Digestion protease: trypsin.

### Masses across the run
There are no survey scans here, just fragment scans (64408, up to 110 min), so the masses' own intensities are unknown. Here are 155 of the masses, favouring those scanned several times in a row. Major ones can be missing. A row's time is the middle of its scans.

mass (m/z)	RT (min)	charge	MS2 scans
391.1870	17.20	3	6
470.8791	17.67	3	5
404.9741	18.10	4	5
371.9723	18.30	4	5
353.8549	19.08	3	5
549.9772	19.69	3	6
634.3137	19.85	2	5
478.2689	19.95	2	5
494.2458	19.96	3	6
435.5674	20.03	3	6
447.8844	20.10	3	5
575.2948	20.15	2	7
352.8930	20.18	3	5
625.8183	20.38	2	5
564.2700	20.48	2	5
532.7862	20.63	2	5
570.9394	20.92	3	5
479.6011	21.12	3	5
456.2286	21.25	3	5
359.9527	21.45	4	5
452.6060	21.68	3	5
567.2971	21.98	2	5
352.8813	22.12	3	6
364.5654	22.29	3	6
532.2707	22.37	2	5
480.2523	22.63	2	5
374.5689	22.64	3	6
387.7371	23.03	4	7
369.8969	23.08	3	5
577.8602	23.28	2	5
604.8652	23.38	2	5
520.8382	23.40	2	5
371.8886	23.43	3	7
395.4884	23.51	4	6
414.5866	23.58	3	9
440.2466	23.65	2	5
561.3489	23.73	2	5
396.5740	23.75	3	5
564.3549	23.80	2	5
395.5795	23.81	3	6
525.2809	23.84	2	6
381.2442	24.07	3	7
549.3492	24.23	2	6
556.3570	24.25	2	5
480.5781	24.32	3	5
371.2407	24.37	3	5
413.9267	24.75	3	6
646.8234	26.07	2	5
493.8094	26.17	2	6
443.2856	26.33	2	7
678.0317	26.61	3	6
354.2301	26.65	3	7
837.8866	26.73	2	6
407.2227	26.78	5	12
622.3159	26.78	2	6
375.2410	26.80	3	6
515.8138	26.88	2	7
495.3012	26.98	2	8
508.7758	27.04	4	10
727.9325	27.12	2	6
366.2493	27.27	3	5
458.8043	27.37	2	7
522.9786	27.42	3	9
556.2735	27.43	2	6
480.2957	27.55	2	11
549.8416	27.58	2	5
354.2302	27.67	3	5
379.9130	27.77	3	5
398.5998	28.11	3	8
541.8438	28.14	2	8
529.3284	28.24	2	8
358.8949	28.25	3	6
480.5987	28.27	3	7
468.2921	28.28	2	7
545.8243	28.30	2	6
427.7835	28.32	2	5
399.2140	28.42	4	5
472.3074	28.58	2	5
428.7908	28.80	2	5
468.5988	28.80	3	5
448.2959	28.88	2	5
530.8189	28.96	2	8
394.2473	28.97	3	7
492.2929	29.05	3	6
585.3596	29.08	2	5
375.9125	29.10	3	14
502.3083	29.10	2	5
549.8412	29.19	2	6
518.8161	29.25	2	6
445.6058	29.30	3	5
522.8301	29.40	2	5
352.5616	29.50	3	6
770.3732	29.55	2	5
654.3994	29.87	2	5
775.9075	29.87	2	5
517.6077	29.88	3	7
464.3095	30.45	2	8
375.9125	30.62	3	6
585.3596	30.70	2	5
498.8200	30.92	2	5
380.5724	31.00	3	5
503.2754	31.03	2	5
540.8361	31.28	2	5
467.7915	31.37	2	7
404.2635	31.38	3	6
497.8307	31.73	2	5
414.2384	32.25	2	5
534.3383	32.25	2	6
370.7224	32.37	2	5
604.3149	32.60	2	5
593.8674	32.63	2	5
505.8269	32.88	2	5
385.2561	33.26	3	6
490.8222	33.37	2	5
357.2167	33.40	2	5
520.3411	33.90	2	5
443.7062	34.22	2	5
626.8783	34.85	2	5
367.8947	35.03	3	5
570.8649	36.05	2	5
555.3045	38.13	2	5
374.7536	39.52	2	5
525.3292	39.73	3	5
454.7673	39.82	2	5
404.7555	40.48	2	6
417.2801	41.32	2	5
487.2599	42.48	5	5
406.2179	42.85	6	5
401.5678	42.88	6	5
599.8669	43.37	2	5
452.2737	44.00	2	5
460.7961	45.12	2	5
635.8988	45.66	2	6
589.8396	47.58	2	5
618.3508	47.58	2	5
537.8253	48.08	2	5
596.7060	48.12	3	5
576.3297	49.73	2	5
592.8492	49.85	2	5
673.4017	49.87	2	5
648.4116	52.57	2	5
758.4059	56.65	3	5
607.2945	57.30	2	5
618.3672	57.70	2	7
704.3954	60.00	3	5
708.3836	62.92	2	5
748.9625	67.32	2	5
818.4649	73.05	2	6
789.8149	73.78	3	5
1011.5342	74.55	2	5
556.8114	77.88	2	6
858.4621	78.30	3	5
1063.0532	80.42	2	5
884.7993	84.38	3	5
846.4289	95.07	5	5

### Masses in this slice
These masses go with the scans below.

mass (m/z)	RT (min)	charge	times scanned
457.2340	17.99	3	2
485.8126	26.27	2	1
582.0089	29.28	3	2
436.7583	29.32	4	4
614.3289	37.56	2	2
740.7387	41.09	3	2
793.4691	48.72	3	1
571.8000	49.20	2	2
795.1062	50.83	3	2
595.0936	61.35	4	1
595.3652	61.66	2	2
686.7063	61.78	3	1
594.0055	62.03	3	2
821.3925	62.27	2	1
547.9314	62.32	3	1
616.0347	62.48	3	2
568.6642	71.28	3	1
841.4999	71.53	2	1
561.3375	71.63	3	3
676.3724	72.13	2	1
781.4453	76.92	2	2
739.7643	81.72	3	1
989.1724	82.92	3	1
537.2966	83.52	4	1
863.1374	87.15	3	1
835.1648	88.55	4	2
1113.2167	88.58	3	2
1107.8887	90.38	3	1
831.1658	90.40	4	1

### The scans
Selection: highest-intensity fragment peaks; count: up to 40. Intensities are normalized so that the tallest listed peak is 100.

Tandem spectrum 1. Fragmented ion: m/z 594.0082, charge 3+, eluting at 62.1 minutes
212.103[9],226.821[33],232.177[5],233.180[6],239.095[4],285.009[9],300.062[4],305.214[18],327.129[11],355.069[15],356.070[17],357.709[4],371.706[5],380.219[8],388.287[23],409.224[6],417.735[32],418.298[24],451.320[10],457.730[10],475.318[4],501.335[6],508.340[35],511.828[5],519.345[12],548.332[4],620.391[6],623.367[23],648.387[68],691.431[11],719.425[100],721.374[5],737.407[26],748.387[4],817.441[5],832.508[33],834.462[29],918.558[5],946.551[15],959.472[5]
Suggested sequence: (tmtpro)-LTEALNPNDK(tmtpro)G, 99%
Assigned peaks: [(212.103, "int. NP"), (305.214, "tag ion"), (327.129, "int. PND"), (409.224, "y5-NH3++"), (417.735, "y5++"), (418.298, "b1"), (501.335, "b2-H2O"), (508.340, "y2"), (519.345, "b2"), (548.332, "int. DK(tmtpro)"), (620.391, "a3"), (623.367, "y3"), (648.387, "b3"), (691.431, "a4"), (719.425, "b4"), (737.407, "y4"), (817.441, "y5-NH3"), (832.508, "b5"), (834.462, "y5"), (918.558, "a6"), (946.551, "b6")]

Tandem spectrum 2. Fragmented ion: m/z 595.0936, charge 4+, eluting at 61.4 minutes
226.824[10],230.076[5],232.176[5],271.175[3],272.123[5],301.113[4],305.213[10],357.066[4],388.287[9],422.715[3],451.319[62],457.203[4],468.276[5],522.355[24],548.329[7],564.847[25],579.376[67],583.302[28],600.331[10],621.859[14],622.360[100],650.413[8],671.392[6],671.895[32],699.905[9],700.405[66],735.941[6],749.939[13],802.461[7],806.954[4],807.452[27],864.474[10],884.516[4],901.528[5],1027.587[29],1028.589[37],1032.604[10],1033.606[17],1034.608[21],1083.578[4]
Suggested sequence: (tmtpro)-YDIK(tmtpro)DVGVDNAGAK(tmtpro), 99%
Assigned peaks: [(230.076, "int. DN"), (272.123, "int. DVG"), (301.113, "int. DNA"), (305.213, "tag ion"), (451.319, "y1"), (468.276, "b1"), (522.355, "y2"), (564.847, "b4++"), (579.376, "y3"), (583.302, "b2"), (622.360, "b5++"), (650.413, "y4"), (671.895, "b6++"), (700.405, "b7++"), (749.939, "b8++"), (807.452, "b9++"), (864.474, "b10++")]

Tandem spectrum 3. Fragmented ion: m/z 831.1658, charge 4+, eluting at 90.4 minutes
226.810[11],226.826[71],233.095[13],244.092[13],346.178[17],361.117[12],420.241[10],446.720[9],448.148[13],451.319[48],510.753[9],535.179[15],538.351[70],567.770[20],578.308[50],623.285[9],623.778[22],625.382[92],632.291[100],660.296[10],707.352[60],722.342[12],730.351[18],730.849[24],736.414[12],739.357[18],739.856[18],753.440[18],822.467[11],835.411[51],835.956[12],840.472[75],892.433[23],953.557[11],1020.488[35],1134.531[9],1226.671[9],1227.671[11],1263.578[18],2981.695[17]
Suggested sequence: (tmtpro)-DSAEQGQNEITMLISSMNDISQSSK(tmtpro), 99%
Assigned peaks: [(233.095, "int. TM"), (244.092, "int. NE"), (346.178, "int. ITM"), (361.117, "int. MND"), (420.241, "b1"), (448.148, "int. SMND"), (451.319, "y1"), (538.351, "y2"), (578.308, "b3"), (625.382, "y3"), (707.352, "b4"), (736.414, "y4-NH3"), (753.440, "y4"), (822.467, "y5-H2O"), (835.411, "b5"), (840.472, "y5"), (892.433, "b6"), (953.557, "y6"), (1020.488, "b7"), (1134.531, "b8"), (1263.578, "b9")]

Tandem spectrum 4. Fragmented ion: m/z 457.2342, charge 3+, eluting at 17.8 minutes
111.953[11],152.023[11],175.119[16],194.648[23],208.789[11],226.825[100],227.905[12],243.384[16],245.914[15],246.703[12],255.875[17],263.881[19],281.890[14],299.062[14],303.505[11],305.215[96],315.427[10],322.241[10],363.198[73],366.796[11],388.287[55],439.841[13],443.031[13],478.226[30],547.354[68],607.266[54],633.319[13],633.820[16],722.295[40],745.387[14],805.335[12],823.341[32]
Suggested sequence: no reliable match

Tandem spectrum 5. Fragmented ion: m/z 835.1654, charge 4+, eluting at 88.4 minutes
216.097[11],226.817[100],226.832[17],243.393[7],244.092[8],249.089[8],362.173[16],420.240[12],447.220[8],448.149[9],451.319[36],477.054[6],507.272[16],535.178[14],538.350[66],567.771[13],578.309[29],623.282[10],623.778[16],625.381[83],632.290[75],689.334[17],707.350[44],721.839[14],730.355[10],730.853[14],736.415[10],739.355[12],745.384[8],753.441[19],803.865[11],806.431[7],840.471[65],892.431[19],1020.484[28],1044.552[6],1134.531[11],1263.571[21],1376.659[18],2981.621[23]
Relative to scan 3, the neutral mass is about 16.00 Da heavier. The peaks in common include scan 3's b7, b8, b9, y1, y2, y3, y4 and y5.
Suggested sequence: (tmtpro)-DSAEQGQNEITMLISSM(ox)NDISQSSK(tmtpro), 50%; else (tmtpro)-DSAEQGQNEITM(ox)LISSMNDISQSSK(tmtpro), 45%
Too few site-determining ions to place the modification firmly.
Assigned peaks, assuming the first: [(216.097, "int. SQ"), (244.092, "int. NE"), (420.240, "b1"), (451.319, "y1"), (507.272, "b2"), (538.350, "y2"), (578.309, "b3"), (625.381, "y3"), (689.334, "b4-H2O"), (707.350, "b4"), (730.355, "y24++++"), (736.415, "y4-NH3"), (753.441, "y4"), (840.471, "y5"), (892.431, "b6"), (1020.484, "b7"), (1134.531, "b8"), (1263.571, "b9"), (1376.659, "b10")]

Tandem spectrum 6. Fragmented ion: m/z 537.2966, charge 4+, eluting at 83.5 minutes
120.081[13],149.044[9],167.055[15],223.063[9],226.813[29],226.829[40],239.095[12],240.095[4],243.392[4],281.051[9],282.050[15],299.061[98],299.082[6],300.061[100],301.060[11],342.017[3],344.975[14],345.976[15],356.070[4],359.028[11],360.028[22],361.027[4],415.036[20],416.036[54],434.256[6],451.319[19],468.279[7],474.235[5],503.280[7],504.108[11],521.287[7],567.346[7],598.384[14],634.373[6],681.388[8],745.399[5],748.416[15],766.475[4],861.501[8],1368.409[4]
Suggested sequence: (tmtpro)-ESLNLFEENPAFK(tmtpro), 99%
Assigned peaks: [(120.081, "imm. F"), (434.256, "b1"), (451.319, "y1"), (503.280, "b2-H2O"), (521.287, "b2"), (598.384, "y2"), (634.373, "b3"), (748.416, "b4"), (766.475, "y4"), (861.501, "b5")]

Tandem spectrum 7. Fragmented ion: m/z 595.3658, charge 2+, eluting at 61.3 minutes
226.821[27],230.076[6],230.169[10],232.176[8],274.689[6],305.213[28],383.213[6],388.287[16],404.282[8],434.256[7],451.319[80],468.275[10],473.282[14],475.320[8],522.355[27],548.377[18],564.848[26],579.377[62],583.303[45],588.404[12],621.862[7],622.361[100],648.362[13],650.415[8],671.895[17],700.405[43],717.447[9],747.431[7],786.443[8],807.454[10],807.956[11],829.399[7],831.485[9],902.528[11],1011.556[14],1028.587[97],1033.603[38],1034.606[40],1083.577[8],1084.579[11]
Suggested sequence: (tmtpro)-VAIENALR, 90%
Assigned peaks: [(305.213, "tag ion"), (404.282, "b1"), (473.282, "y4"), (475.320, "b2"), (588.404, "b3"), (717.447, "b4"), (786.443, "y7"), (831.485, "b5"), (902.528, "b6")]

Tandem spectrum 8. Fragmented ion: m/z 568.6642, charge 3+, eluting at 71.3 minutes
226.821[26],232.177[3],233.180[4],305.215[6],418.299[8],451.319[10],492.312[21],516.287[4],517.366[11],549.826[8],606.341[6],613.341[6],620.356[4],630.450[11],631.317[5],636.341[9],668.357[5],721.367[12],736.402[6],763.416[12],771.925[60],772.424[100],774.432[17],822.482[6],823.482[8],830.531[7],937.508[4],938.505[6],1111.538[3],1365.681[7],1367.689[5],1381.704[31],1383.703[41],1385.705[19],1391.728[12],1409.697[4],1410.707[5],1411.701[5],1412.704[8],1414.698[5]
Suggested sequence: not identified

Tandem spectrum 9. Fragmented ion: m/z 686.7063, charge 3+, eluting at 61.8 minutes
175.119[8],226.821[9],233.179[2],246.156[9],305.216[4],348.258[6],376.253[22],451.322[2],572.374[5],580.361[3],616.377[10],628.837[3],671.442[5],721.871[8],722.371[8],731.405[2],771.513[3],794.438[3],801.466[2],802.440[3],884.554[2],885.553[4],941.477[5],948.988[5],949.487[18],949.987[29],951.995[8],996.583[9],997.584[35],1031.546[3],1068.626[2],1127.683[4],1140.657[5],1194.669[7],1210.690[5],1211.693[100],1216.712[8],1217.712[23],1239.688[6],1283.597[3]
Suggested sequence: (tmtpro)-GRYQAFTQADLTNLR, 90%
Assigned peaks: [(175.119, "y1"), (305.216, "tag ion"), (616.377, "y5"), (628.837, "b8++"), (721.871, "b10++"), (722.371, "b10++ M+1"), (731.405, "y6"), (802.440, "y7"), (1031.546, "y9")]
Likely co-fragmented peptide: (tmtpro)-APVVVNIEAR [z=2] - y2 246.156, b3 572.374, b4 671.442, b6 884.554, y9 996.583

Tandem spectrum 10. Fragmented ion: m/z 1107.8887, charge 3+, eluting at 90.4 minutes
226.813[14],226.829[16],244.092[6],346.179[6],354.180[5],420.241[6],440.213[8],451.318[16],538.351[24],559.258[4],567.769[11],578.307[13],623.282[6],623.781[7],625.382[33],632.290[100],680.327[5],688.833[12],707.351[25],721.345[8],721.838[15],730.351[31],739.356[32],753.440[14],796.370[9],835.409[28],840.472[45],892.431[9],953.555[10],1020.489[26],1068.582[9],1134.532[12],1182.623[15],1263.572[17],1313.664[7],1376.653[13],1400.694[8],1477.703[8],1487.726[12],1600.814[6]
Same neutral mass as scan 3, in a different charge state and at about the same time. Shared peaks include scan 3's b8, b9, y1, y2, y3, y4, y5 and y6.
Suggested sequence: (tmtpro)-DSAEQGQNEITMLISSMNDISQSSK(tmtpro), 99%
Assigned peaks: [(244.092, "int. NE"), (346.179, "int. ITM"), (420.241, "b1"), (451.318, "y1"), (538.351, "y2"), (578.307, "b3"), (625.382, "y3"), (707.351, "b4"), (753.440, "y4"), (835.409, "b5"), (840.472, "y5"), (892.431, "b6"), (953.555, "y6"), (1020.489, "b7"), (1068.582, "y7"), (1134.532, "b8"), (1182.623, "y8"), (1263.572, "b9"), (1313.664, "y9"), (1376.653, "b10"), (1400.694, "y10"), (1477.703, "b11"), (1487.726, "y11"), (1600.814, "y12")]

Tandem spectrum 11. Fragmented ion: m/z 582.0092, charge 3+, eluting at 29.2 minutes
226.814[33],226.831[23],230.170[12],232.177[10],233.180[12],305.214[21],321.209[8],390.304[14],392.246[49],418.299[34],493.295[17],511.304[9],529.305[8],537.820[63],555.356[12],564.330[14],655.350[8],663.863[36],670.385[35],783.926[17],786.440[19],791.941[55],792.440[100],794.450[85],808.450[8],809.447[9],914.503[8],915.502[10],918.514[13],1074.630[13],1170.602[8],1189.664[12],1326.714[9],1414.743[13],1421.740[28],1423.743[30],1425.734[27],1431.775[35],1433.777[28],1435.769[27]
Suggested sequence: (tmtpro)-IHDQQGGPK(tmtpro)R, 90%
Assigned peaks: [(305.214, "tag ion"), (390.304, "a1"), (418.299, "b1"), (529.305, "y7-NH3++"), (537.820, "y7++"), (555.356, "b2"), (655.350, "y9-NH3++"), (663.863, "y9++"), (670.385, "b3"), (1074.630, "y7"), (1189.664, "y8"), (1326.714, "y9")]

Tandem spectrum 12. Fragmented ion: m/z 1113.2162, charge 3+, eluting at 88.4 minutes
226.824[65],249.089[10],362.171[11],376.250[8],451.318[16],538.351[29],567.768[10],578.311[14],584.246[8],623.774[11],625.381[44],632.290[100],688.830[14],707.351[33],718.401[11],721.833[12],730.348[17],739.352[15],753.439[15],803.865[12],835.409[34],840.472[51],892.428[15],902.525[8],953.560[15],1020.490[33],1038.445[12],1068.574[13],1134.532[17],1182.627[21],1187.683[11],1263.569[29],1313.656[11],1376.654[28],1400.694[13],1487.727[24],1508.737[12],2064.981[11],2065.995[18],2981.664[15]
Against scan 10, this peptide measures about 15.98 Da heavier. The peaks in common include that scan's y4, y5, y6, y7, y8, y9, y10 and y11.
Suggested sequence: (tmtpro)-DSAEQGQNEITM(ox)LISSMNDISQSSK(tmtpro), 99%
Assigned peaks: [(249.089, "int. TM(ox)"), (362.171, "int. ITM(ox)"), (451.318, "y1"), (538.351, "y2"), (578.311, "b3"), (625.381, "y3"), (707.351, "b4"), (753.439, "y4"), (835.409, "b5"), (840.472, "y5"), (892.428, "b6"), (953.560, "y6"), (1020.490, "b7"), (1068.574, "y7"), (1134.532, "b8"), (1182.627, "y8"), (1263.569, "b9"), (1313.656, "y9"), (1376.654, "b10"), (1400.694, "y10"), (1487.727, "y11")]
Likely co-fragmented peptide: (tmtpro)-ANLDLASVVPELDMYDR [z=2] - y4 584.246, b4 718.401, b6 902.525, y8 1038.445

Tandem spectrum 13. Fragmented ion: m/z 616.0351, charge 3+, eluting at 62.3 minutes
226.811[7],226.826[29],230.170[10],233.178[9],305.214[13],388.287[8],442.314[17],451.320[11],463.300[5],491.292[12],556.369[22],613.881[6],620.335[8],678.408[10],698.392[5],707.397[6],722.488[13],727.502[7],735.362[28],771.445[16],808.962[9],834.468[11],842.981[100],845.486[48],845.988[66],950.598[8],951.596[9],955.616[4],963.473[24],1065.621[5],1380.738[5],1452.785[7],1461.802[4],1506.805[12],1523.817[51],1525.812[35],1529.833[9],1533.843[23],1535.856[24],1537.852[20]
Suggested sequence: (tmtpro)-WEDLDK(tmtpro)K(tmtpro), 99%
Assigned peaks: [(305.214, "tag ion"), (442.314, "y2++"), (451.320, "y1"), (463.300, "a1"), (491.292, "b1"), (556.369, "y4++"), (613.881, "y5++"), (620.335, "b2"), (678.408, "y6++"), (698.392, "b6++"), (735.362, "b3"), (963.473, "b5")]

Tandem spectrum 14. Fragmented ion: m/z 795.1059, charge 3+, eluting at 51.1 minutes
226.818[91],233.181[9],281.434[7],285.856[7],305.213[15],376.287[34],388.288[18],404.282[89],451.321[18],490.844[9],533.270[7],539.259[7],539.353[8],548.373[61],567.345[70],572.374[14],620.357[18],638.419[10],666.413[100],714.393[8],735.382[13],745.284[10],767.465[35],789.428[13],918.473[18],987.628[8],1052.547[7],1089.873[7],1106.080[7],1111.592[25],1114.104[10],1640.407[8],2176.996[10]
Suggested sequence: (tmtpro)-VTN(deam)DNNNYYK(tmtpro)PK(tmtpro), 98%
Assigned peaks: [(305.213, "tag ion"), (376.287, "a1"), (404.282, "b1"), (451.321, "y1"), (490.844, "y3++"), (548.373, "y2"), (572.374, "y4++"), (620.357, "b3"), (735.382, "b4"), (789.428, "p-NH3+++"), (918.473, "b10++")]

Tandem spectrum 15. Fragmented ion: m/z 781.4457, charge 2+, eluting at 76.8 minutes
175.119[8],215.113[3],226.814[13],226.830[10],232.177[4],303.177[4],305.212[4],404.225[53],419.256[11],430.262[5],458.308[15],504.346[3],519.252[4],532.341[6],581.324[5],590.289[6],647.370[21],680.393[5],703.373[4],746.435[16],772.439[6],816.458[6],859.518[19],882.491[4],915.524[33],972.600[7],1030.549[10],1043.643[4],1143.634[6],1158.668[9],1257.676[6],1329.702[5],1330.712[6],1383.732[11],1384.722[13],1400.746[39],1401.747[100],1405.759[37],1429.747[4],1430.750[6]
Suggested sequence: (tmtpro)-NIDVLIADTAGR, 99%
Assigned peaks: [(175.119, "y1"), (215.113, "y2-NH3"), (303.177, "y3"), (305.212, "tag ion"), (404.225, "y4"), (419.256, "b1"), (504.346, "a2"), (519.252, "y5"), (532.341, "b2"), (590.289, "y6"), (647.370, "b3"), (703.373, "y7"), (746.435, "b4"), (772.439, "p-H2O++"), (816.458, "y8"), (859.518, "b5"), (915.524, "y9"), (972.600, "b6"), (1030.549, "y10"), (1043.643, "b7"), (1143.634, "y11"), (1158.668, "b8")]

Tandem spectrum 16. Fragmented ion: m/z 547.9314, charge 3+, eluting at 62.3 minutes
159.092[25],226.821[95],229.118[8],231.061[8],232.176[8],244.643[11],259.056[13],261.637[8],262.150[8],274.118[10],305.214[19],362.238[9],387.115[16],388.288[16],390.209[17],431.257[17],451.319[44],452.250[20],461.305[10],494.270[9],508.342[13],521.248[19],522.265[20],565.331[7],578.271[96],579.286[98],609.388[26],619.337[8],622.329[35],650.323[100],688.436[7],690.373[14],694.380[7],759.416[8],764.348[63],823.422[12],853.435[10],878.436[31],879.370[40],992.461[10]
Suggested sequence: (tmtpro)-GC(cam)GALDWGMQSR, 99%
Assigned peaks: [(159.092, "imm. W"), (229.118, "int. LD"), (262.150, "y2"), (305.214, "tag ion"), (362.238, "b1"), (390.209, "y3"), (494.270, "a2"), (521.248, "y4"), (522.265, "b2"), (578.271, "y5"), (579.286, "b3"), (622.329, "a4"), (650.323, "b4"), (764.348, "y6"), (878.436, "b6"), (879.370, "y7"), (992.461, "y8")]

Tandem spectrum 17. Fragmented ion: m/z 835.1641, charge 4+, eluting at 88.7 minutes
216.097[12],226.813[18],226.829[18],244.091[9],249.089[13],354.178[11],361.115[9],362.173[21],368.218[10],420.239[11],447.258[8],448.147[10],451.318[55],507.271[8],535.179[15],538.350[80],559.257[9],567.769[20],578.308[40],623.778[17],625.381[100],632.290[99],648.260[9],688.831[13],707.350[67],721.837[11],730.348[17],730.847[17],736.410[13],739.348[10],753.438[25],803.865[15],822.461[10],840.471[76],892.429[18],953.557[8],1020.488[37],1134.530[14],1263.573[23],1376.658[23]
Same neutral mass as scan 12, at another charge and at about the same time. A modification may sit on another residue here, which would move the fragments between the two sites. Recurring here: that scan's b9, b10, y1, y2, y3, y4, y5 and y6.
Suggested sequence: (tmtpro)-DSAEQGQNEITMLISSM(ox)NDISQSSK(tmtpro), 50%; else (tmtpro)-DSAEQGQNEITM(ox)LISSMNDISQSSK(tmtpro), 50%
Too few site-determining ions to place the modification firmly.
Assigned peaks, assuming the first: [(216.097, "int. SQ"), (244.091, "int. NE"), (368.218, "y4-H2O++"), (420.239, "b1"), (451.318, "y1"), (507.271, "b2"), (538.350, "y2"), (578.308, "b3"), (625.381, "y3"), (707.350, "b4"), (736.410, "y4-NH3"), (753.438, "y4"), (822.461, "y5-H2O"), (840.471, "y5"), (892.429, "b6"), (953.557, "y6"), (1020.488, "b7"), (1134.530, "b8"), (1263.573, "b9"), (1376.658, "b10")]

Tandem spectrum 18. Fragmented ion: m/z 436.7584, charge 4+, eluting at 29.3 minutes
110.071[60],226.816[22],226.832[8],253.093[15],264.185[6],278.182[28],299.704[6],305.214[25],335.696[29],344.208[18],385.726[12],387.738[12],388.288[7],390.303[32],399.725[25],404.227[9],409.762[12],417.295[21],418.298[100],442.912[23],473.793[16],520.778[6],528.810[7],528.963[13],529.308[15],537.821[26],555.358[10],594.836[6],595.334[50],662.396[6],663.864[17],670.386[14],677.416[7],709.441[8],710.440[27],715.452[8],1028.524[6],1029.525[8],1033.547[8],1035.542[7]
The same neutral mass as scan 11, at another charge and at about the same time. Recurring here: that scan's b1, b2, b3, y7++ and y9++.
Suggested sequence: (tmtpro)-IHDQQGGPK(tmtpro)R, 99%
Assigned peaks: [(110.071, "imm. H"), (253.093, "int. HD"), (278.182, "b2++"), (305.214, "tag ion"), (335.696, "b3++"), (390.303, "a1"), (399.725, "b4++"), (409.762, "y5++"), (418.298, "b1"), (442.912, "y9+++"), (473.793, "y6++"), (520.778, "b7++"), (529.308, "y7-NH3++"), (537.821, "y7++"), (555.358, "b2"), (595.334, "y8++"), (663.864, "y9++"), (670.386, "b3")]

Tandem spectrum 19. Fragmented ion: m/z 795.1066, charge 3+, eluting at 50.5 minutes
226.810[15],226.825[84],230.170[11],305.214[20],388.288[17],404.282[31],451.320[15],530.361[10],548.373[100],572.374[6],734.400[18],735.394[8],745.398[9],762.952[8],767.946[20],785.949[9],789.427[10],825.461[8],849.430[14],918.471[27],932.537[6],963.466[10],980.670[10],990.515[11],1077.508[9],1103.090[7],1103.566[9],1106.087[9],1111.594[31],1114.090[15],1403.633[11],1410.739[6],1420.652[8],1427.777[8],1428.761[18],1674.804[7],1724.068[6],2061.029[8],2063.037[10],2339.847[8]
The same precursor as scan 14. A modification may sit on another residue here, which would move the fragments between the two sites. Shared peaks include scan 14's b1, b10++, y1, y2 and y4++.
Suggested sequence: (tmtpro)-VTNDN(deam)NNYYK(tmtpro)PK(tmtpro), 99%
Assigned peaks: [(305.214, "tag ion"), (404.282, "b1"), (451.320, "y1"), (530.361, "y2-H2O"), (548.373, "y2"), (572.374, "y4++"), (734.400, "b4"), (767.946, "y7++"), (789.427, "p-NH3+++"), (825.461, "y8++"), (849.430, "b5"), (918.471, "b10++"), (963.466, "b6"), (980.670, "y3"), (990.515, "y11++"), (1077.508, "b7"), (1403.633, "b9")]

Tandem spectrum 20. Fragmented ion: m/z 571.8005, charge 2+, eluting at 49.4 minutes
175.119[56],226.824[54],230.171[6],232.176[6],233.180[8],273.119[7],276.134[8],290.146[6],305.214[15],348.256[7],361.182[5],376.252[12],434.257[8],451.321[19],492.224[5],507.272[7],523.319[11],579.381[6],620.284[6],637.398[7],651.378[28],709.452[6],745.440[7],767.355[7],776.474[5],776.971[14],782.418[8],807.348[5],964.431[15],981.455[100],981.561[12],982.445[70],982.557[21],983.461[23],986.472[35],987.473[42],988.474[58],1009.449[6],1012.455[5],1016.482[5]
Suggested sequence: (tmtpro)-AFQMADR, 99%
Assigned peaks: [(175.119, "y1"), (273.119, "y2-NH3"), (290.146, "y2"), (305.214, "tag ion"), (348.256, "a1"), (361.182, "y3"), (376.252, "b1"), (492.224, "y4"), (523.319, "b2"), (620.284, "y5"), (651.378, "b3"), (767.355, "y6"), (782.418, "b4")]

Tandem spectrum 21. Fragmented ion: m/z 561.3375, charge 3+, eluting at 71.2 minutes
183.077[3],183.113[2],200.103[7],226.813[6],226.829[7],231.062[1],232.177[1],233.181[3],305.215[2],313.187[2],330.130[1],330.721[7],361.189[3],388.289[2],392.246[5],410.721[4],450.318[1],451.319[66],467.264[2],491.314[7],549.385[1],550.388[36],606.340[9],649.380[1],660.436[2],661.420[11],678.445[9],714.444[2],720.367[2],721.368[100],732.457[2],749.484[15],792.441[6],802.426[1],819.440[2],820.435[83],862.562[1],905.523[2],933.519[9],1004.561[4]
Suggested sequence: (tmtpro)-SVDDVIAQVK(tmtpro), 99%
Assigned peaks: [(200.103, "int. AQ"), (231.062, "int. DD"), (305.215, "tag ion"), (313.187, "int. IAQ"), (330.130, "int. VDD"), (392.246, "b1"), (451.319, "y1"), (491.314, "b2"), (550.388, "y2"), (606.340, "b3"), (660.436, "y3-H2O"), (661.420, "y3-NH3"), (678.445, "y3"), (721.368, "b4"), (732.457, "y4-NH3"), (749.484, "y4"), (792.441, "a5"), (802.426, "b5-H2O"), (820.435, "b5"), (862.562, "y5"), (905.523, "a6"), (933.519, "b6"), (1004.561, "b7")]

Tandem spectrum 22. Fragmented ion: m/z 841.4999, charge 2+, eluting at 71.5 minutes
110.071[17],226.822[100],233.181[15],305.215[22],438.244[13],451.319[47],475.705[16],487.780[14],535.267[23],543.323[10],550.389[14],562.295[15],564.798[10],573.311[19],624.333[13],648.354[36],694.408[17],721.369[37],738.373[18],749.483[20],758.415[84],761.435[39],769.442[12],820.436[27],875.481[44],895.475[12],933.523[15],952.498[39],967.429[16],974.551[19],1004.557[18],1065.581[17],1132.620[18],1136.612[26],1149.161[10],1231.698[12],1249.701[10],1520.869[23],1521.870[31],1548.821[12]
The same neutral mass as scan 21, in a different charge state and at about the same time. Shared peaks include that scan's b4, b5, b6, b7, y1, y2 and y4.
Suggested sequence: (tmtpro)-SVDDVIAQVK(tmtpro), 99%
Assigned peaks: [(305.215, "tag ion"), (451.319, "y1"), (550.389, "y2"), (721.369, "b4"), (749.483, "y4"), (820.436, "b5"), (933.523, "b6"), (1004.557, "b7"), (1132.620, "b8"), (1231.698, "b9")]

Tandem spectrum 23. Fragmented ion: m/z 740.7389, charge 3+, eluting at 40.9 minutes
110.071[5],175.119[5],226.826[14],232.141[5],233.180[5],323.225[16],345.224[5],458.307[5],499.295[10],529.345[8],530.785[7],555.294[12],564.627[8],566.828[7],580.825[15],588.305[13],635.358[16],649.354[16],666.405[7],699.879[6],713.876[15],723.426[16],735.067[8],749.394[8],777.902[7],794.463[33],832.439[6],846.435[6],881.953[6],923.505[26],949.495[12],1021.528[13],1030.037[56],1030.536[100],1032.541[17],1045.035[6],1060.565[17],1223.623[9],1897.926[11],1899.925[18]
Suggested sequence: no peptide assigned

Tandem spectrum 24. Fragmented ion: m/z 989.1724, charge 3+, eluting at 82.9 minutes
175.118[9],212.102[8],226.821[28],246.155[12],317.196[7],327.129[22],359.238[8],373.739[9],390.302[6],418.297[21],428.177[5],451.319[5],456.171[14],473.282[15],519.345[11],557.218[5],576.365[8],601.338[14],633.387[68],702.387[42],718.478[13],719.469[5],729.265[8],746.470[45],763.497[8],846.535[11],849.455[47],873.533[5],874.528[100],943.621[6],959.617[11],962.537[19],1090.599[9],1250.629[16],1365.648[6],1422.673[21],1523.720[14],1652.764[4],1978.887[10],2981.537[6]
Suggested sequence: (tmtpro)-LTGGLQLPNDETGDC(cam)QLFTQNLAR, 99%
Assigned peaks: [(175.118, "y1"), (212.102, "int. PN"), (246.155, "y2"), (327.129, "int. PND"), (359.238, "y3"), (390.302, "a1"), (418.297, "b1"), (456.171, "int. PNDE"), (473.282, "y4"), (519.345, "b2"), (557.218, "int. PNDET"), (576.365, "b3"), (601.338, "y5"), (633.387, "b4"), (702.387, "y6"), (718.478, "a5"), (746.470, "b5"), (846.535, "a6"), (849.455, "y7"), (874.528, "b6"), (962.537, "y8"), (1090.599, "y9"), (1250.629, "y10"), (1365.648, "y11"), (1422.673, "y12"), (1523.720, "y13"), (1652.764, "y14"), (1978.887, "y17")]

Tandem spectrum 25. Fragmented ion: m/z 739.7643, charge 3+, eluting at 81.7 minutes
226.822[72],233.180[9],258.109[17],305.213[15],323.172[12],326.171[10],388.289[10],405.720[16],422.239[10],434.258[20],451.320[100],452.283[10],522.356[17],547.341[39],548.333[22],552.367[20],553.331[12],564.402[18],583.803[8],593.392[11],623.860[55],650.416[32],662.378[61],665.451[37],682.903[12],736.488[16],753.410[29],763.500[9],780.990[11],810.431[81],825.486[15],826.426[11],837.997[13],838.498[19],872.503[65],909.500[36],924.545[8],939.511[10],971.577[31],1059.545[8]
Suggested sequence: (tmtpro)-EIPLDVPPQVC(cam)ITK(tmtpro), 99%
Assigned peaks: [(305.213, "tag ion"), (323.172, "int. PPQ"), (326.171, "int. PLD"), (422.239, "int. VPPQ"), (434.258, "b1"), (451.320, "y1"), (547.341, "b2"), (552.367, "y2"), (623.860, "y8++"), (665.451, "y3"), (825.486, "y4"), (872.503, "b5"), (924.545, "y5"), (971.577, "b6")]

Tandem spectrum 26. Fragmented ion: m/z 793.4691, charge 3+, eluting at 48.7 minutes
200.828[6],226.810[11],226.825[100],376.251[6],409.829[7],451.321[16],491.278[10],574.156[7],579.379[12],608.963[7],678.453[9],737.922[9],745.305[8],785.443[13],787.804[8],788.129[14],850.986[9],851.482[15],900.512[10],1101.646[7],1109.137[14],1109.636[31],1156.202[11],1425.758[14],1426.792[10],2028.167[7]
Suggested sequence: (tmtpro)-ADHVQK(tmtpro)GEINVGAK(tmtpro), 90%
Assigned peaks: [(376.251, "b1"), (451.321, "y1"), (491.278, "b2"), (579.379, "y3"), (678.453, "y4"), (785.443, "b9-NH3++"), (787.804, "p-NH3+++"), (850.986, "b10++"), (851.482, "b10++ M+1"), (900.512, "b11++")]

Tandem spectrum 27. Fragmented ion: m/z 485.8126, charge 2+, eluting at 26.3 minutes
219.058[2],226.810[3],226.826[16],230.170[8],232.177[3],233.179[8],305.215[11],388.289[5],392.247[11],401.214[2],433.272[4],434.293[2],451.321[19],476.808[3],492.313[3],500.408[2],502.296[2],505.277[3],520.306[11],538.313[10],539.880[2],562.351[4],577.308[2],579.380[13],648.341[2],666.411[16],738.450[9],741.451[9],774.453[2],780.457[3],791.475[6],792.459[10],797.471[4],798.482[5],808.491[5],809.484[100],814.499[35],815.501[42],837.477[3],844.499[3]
Suggested sequence: none found

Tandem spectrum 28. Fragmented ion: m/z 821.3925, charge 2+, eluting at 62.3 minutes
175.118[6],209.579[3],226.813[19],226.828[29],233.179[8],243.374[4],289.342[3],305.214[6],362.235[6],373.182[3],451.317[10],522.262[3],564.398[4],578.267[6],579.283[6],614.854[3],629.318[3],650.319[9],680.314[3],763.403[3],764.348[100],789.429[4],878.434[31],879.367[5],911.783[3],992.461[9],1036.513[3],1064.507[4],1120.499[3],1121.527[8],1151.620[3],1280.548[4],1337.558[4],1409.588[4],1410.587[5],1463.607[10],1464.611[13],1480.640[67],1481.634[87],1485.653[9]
The same neutral mass as scan 16, in a different charge state and at about the same time. Recurring here: scan 16's b2, b3, b4, b6, y5, y6, y7 and y8.
Suggested sequence: (tmtpro)-GC(cam)GALDWGMQSR, 99%
Assigned peaks: [(175.118, "y1"), (305.214, "tag ion"), (362.235, "b1"), (373.182, "y3-NH3"), (522.262, "b2"), (578.267, "y5"), (579.283, "b3"), (650.319, "b4"), (763.403, "b5"), (764.348, "y6"), (878.434, "b6"), (879.367, "y7"), (992.461, "y8"), (1036.513, "a7"), (1064.507, "b7"), (1120.499, "y10"), (1121.527, "b8"), (1280.548, "y11")]

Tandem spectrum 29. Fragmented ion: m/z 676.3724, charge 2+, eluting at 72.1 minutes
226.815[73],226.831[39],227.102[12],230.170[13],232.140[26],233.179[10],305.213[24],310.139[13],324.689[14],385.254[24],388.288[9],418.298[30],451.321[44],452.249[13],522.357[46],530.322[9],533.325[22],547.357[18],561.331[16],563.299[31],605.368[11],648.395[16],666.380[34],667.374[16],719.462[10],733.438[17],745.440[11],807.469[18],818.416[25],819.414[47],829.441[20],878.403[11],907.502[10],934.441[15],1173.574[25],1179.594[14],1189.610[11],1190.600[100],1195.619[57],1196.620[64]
Suggested sequence: no reliable match

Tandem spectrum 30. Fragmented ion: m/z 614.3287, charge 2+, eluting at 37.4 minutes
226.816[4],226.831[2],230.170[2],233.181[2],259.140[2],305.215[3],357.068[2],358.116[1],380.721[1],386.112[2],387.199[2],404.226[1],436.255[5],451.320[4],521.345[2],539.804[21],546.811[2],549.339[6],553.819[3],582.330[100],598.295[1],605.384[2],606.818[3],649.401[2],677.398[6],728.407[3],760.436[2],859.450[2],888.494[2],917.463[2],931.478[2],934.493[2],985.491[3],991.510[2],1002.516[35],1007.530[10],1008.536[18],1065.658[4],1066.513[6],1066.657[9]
Suggested sequence: (tmtpro)-MIQM(ox)QTR, 90%
Assigned peaks: [(259.140, "y2-NH3"), (305.215, "tag ion"), (387.199, "y3-NH3"), (404.226, "y3"), (436.255, "b1"), (521.345, "a2"), (549.339, "b2"), (582.330, "p-CH4SO++"), (649.401, "a3"), (677.398, "b3"), (728.407, "y6-CH4SO"), (760.436, "b4-CH4SO"), (888.494, "b5-CH4SO"), (934.493, "b5-H2O")]

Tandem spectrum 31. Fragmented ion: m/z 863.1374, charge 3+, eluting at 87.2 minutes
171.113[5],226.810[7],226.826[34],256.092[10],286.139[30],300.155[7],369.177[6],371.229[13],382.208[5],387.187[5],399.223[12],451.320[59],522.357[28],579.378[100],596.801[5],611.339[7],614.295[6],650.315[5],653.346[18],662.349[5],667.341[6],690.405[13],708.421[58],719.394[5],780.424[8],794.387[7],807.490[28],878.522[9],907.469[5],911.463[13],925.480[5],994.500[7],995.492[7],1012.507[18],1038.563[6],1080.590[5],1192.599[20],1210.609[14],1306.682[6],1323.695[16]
Suggested sequence: LGDLPGNLMTPTILADSAVEGAK(tmtpro), 99%
Assigned peaks: [(171.113, "b2"), (286.139, "b3"), (300.155, "int. TPT"), (371.229, "a4"), (382.208, "int. LPGN"), (387.187, "int. LADS"), (399.223, "b4"), (451.320, "y1"), (522.357, "y2"), (579.378, "y3"), (611.339, "int. PTILAD"), (614.295, "int. PGNLMT"), (650.315, "b7-NH3"), (667.341, "b7"), (690.405, "y4-H2O"), (708.421, "y4"), (780.424, "b8"), (807.490, "y5"), (878.522, "y6"), (911.463, "b9"), (994.500, "b10-H2O"), (995.492, "b10-NH3"), (1012.507, "b10"), (1080.590, "y8"), (1192.599, "b12-H2O"), (1210.609, "b12"), (1306.682, "b13-NH3"), (1323.695, "b13")]

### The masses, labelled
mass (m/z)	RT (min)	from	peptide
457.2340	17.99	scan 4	not assigned
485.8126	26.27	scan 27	not assigned
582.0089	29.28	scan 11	(tmtpro)-IHDQQGGPK(tmtpro)R
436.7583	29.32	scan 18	(tmtpro)-IHDQQGGPK(tmtpro)R
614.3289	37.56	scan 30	(tmtpro)-MIQM(ox)QTR
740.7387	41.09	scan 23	not assigned
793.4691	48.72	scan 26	(tmtpro)-ADHVQK(tmtpro)GEINVGAK(tmtpro)
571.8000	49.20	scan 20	(tmtpro)-AFQMADR
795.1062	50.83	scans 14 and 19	(tmtpro)-VTNDN(deam)NNYYK(tmtpro)PK(tmtpro)
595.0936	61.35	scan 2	(tmtpro)-YDIK(tmtpro)DVGVDNAGAK(tmtpro)
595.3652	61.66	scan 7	(tmtpro)-VAIENALR
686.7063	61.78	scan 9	(tmtpro)-GRYQAFTQADLTNLR
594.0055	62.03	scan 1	(tmtpro)-LTEALNPNDK(tmtpro)G
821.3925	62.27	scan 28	(tmtpro)-GC(cam)GALDWGMQSR
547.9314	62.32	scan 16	(tmtpro)-GC(cam)GALDWGMQSR
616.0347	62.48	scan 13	(tmtpro)-WEDLDK(tmtpro)K(tmtpro)
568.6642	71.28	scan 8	not assigned
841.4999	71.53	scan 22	(tmtpro)-SVDDVIAQVK(tmtpro)
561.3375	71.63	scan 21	(tmtpro)-SVDDVIAQVK(tmtpro)
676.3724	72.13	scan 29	not assigned
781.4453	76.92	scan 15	(tmtpro)-NIDVLIADTAGR
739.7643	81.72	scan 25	(tmtpro)-EIPLDVPPQVC(cam)ITK(tmtpro)
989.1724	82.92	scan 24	(tmtpro)-LTGGLQLPNDETGDC(cam)QLFTQNLAR
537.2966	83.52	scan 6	(tmtpro)-ESLNLFEENPAFK(tmtpro)
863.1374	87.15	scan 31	LGDLPGNLMTPTILADSAVEGAK(tmtpro)
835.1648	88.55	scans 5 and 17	(tmtpro)-DSAEQGQNEITMLISSM(ox)NDISQSSK(tmtpro) (site uncertain)
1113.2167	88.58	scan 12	(tmtpro)-DSAEQGQNEITM(ox)LISSMNDISQSSK(tmtpro)
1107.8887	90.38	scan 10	(tmtpro)-DSAEQGQNEITMLISSMNDISQSSK(tmtpro)
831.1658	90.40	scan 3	(tmtpro)-DSAEQGQNEITMLISSMNDISQSSK(tmtpro)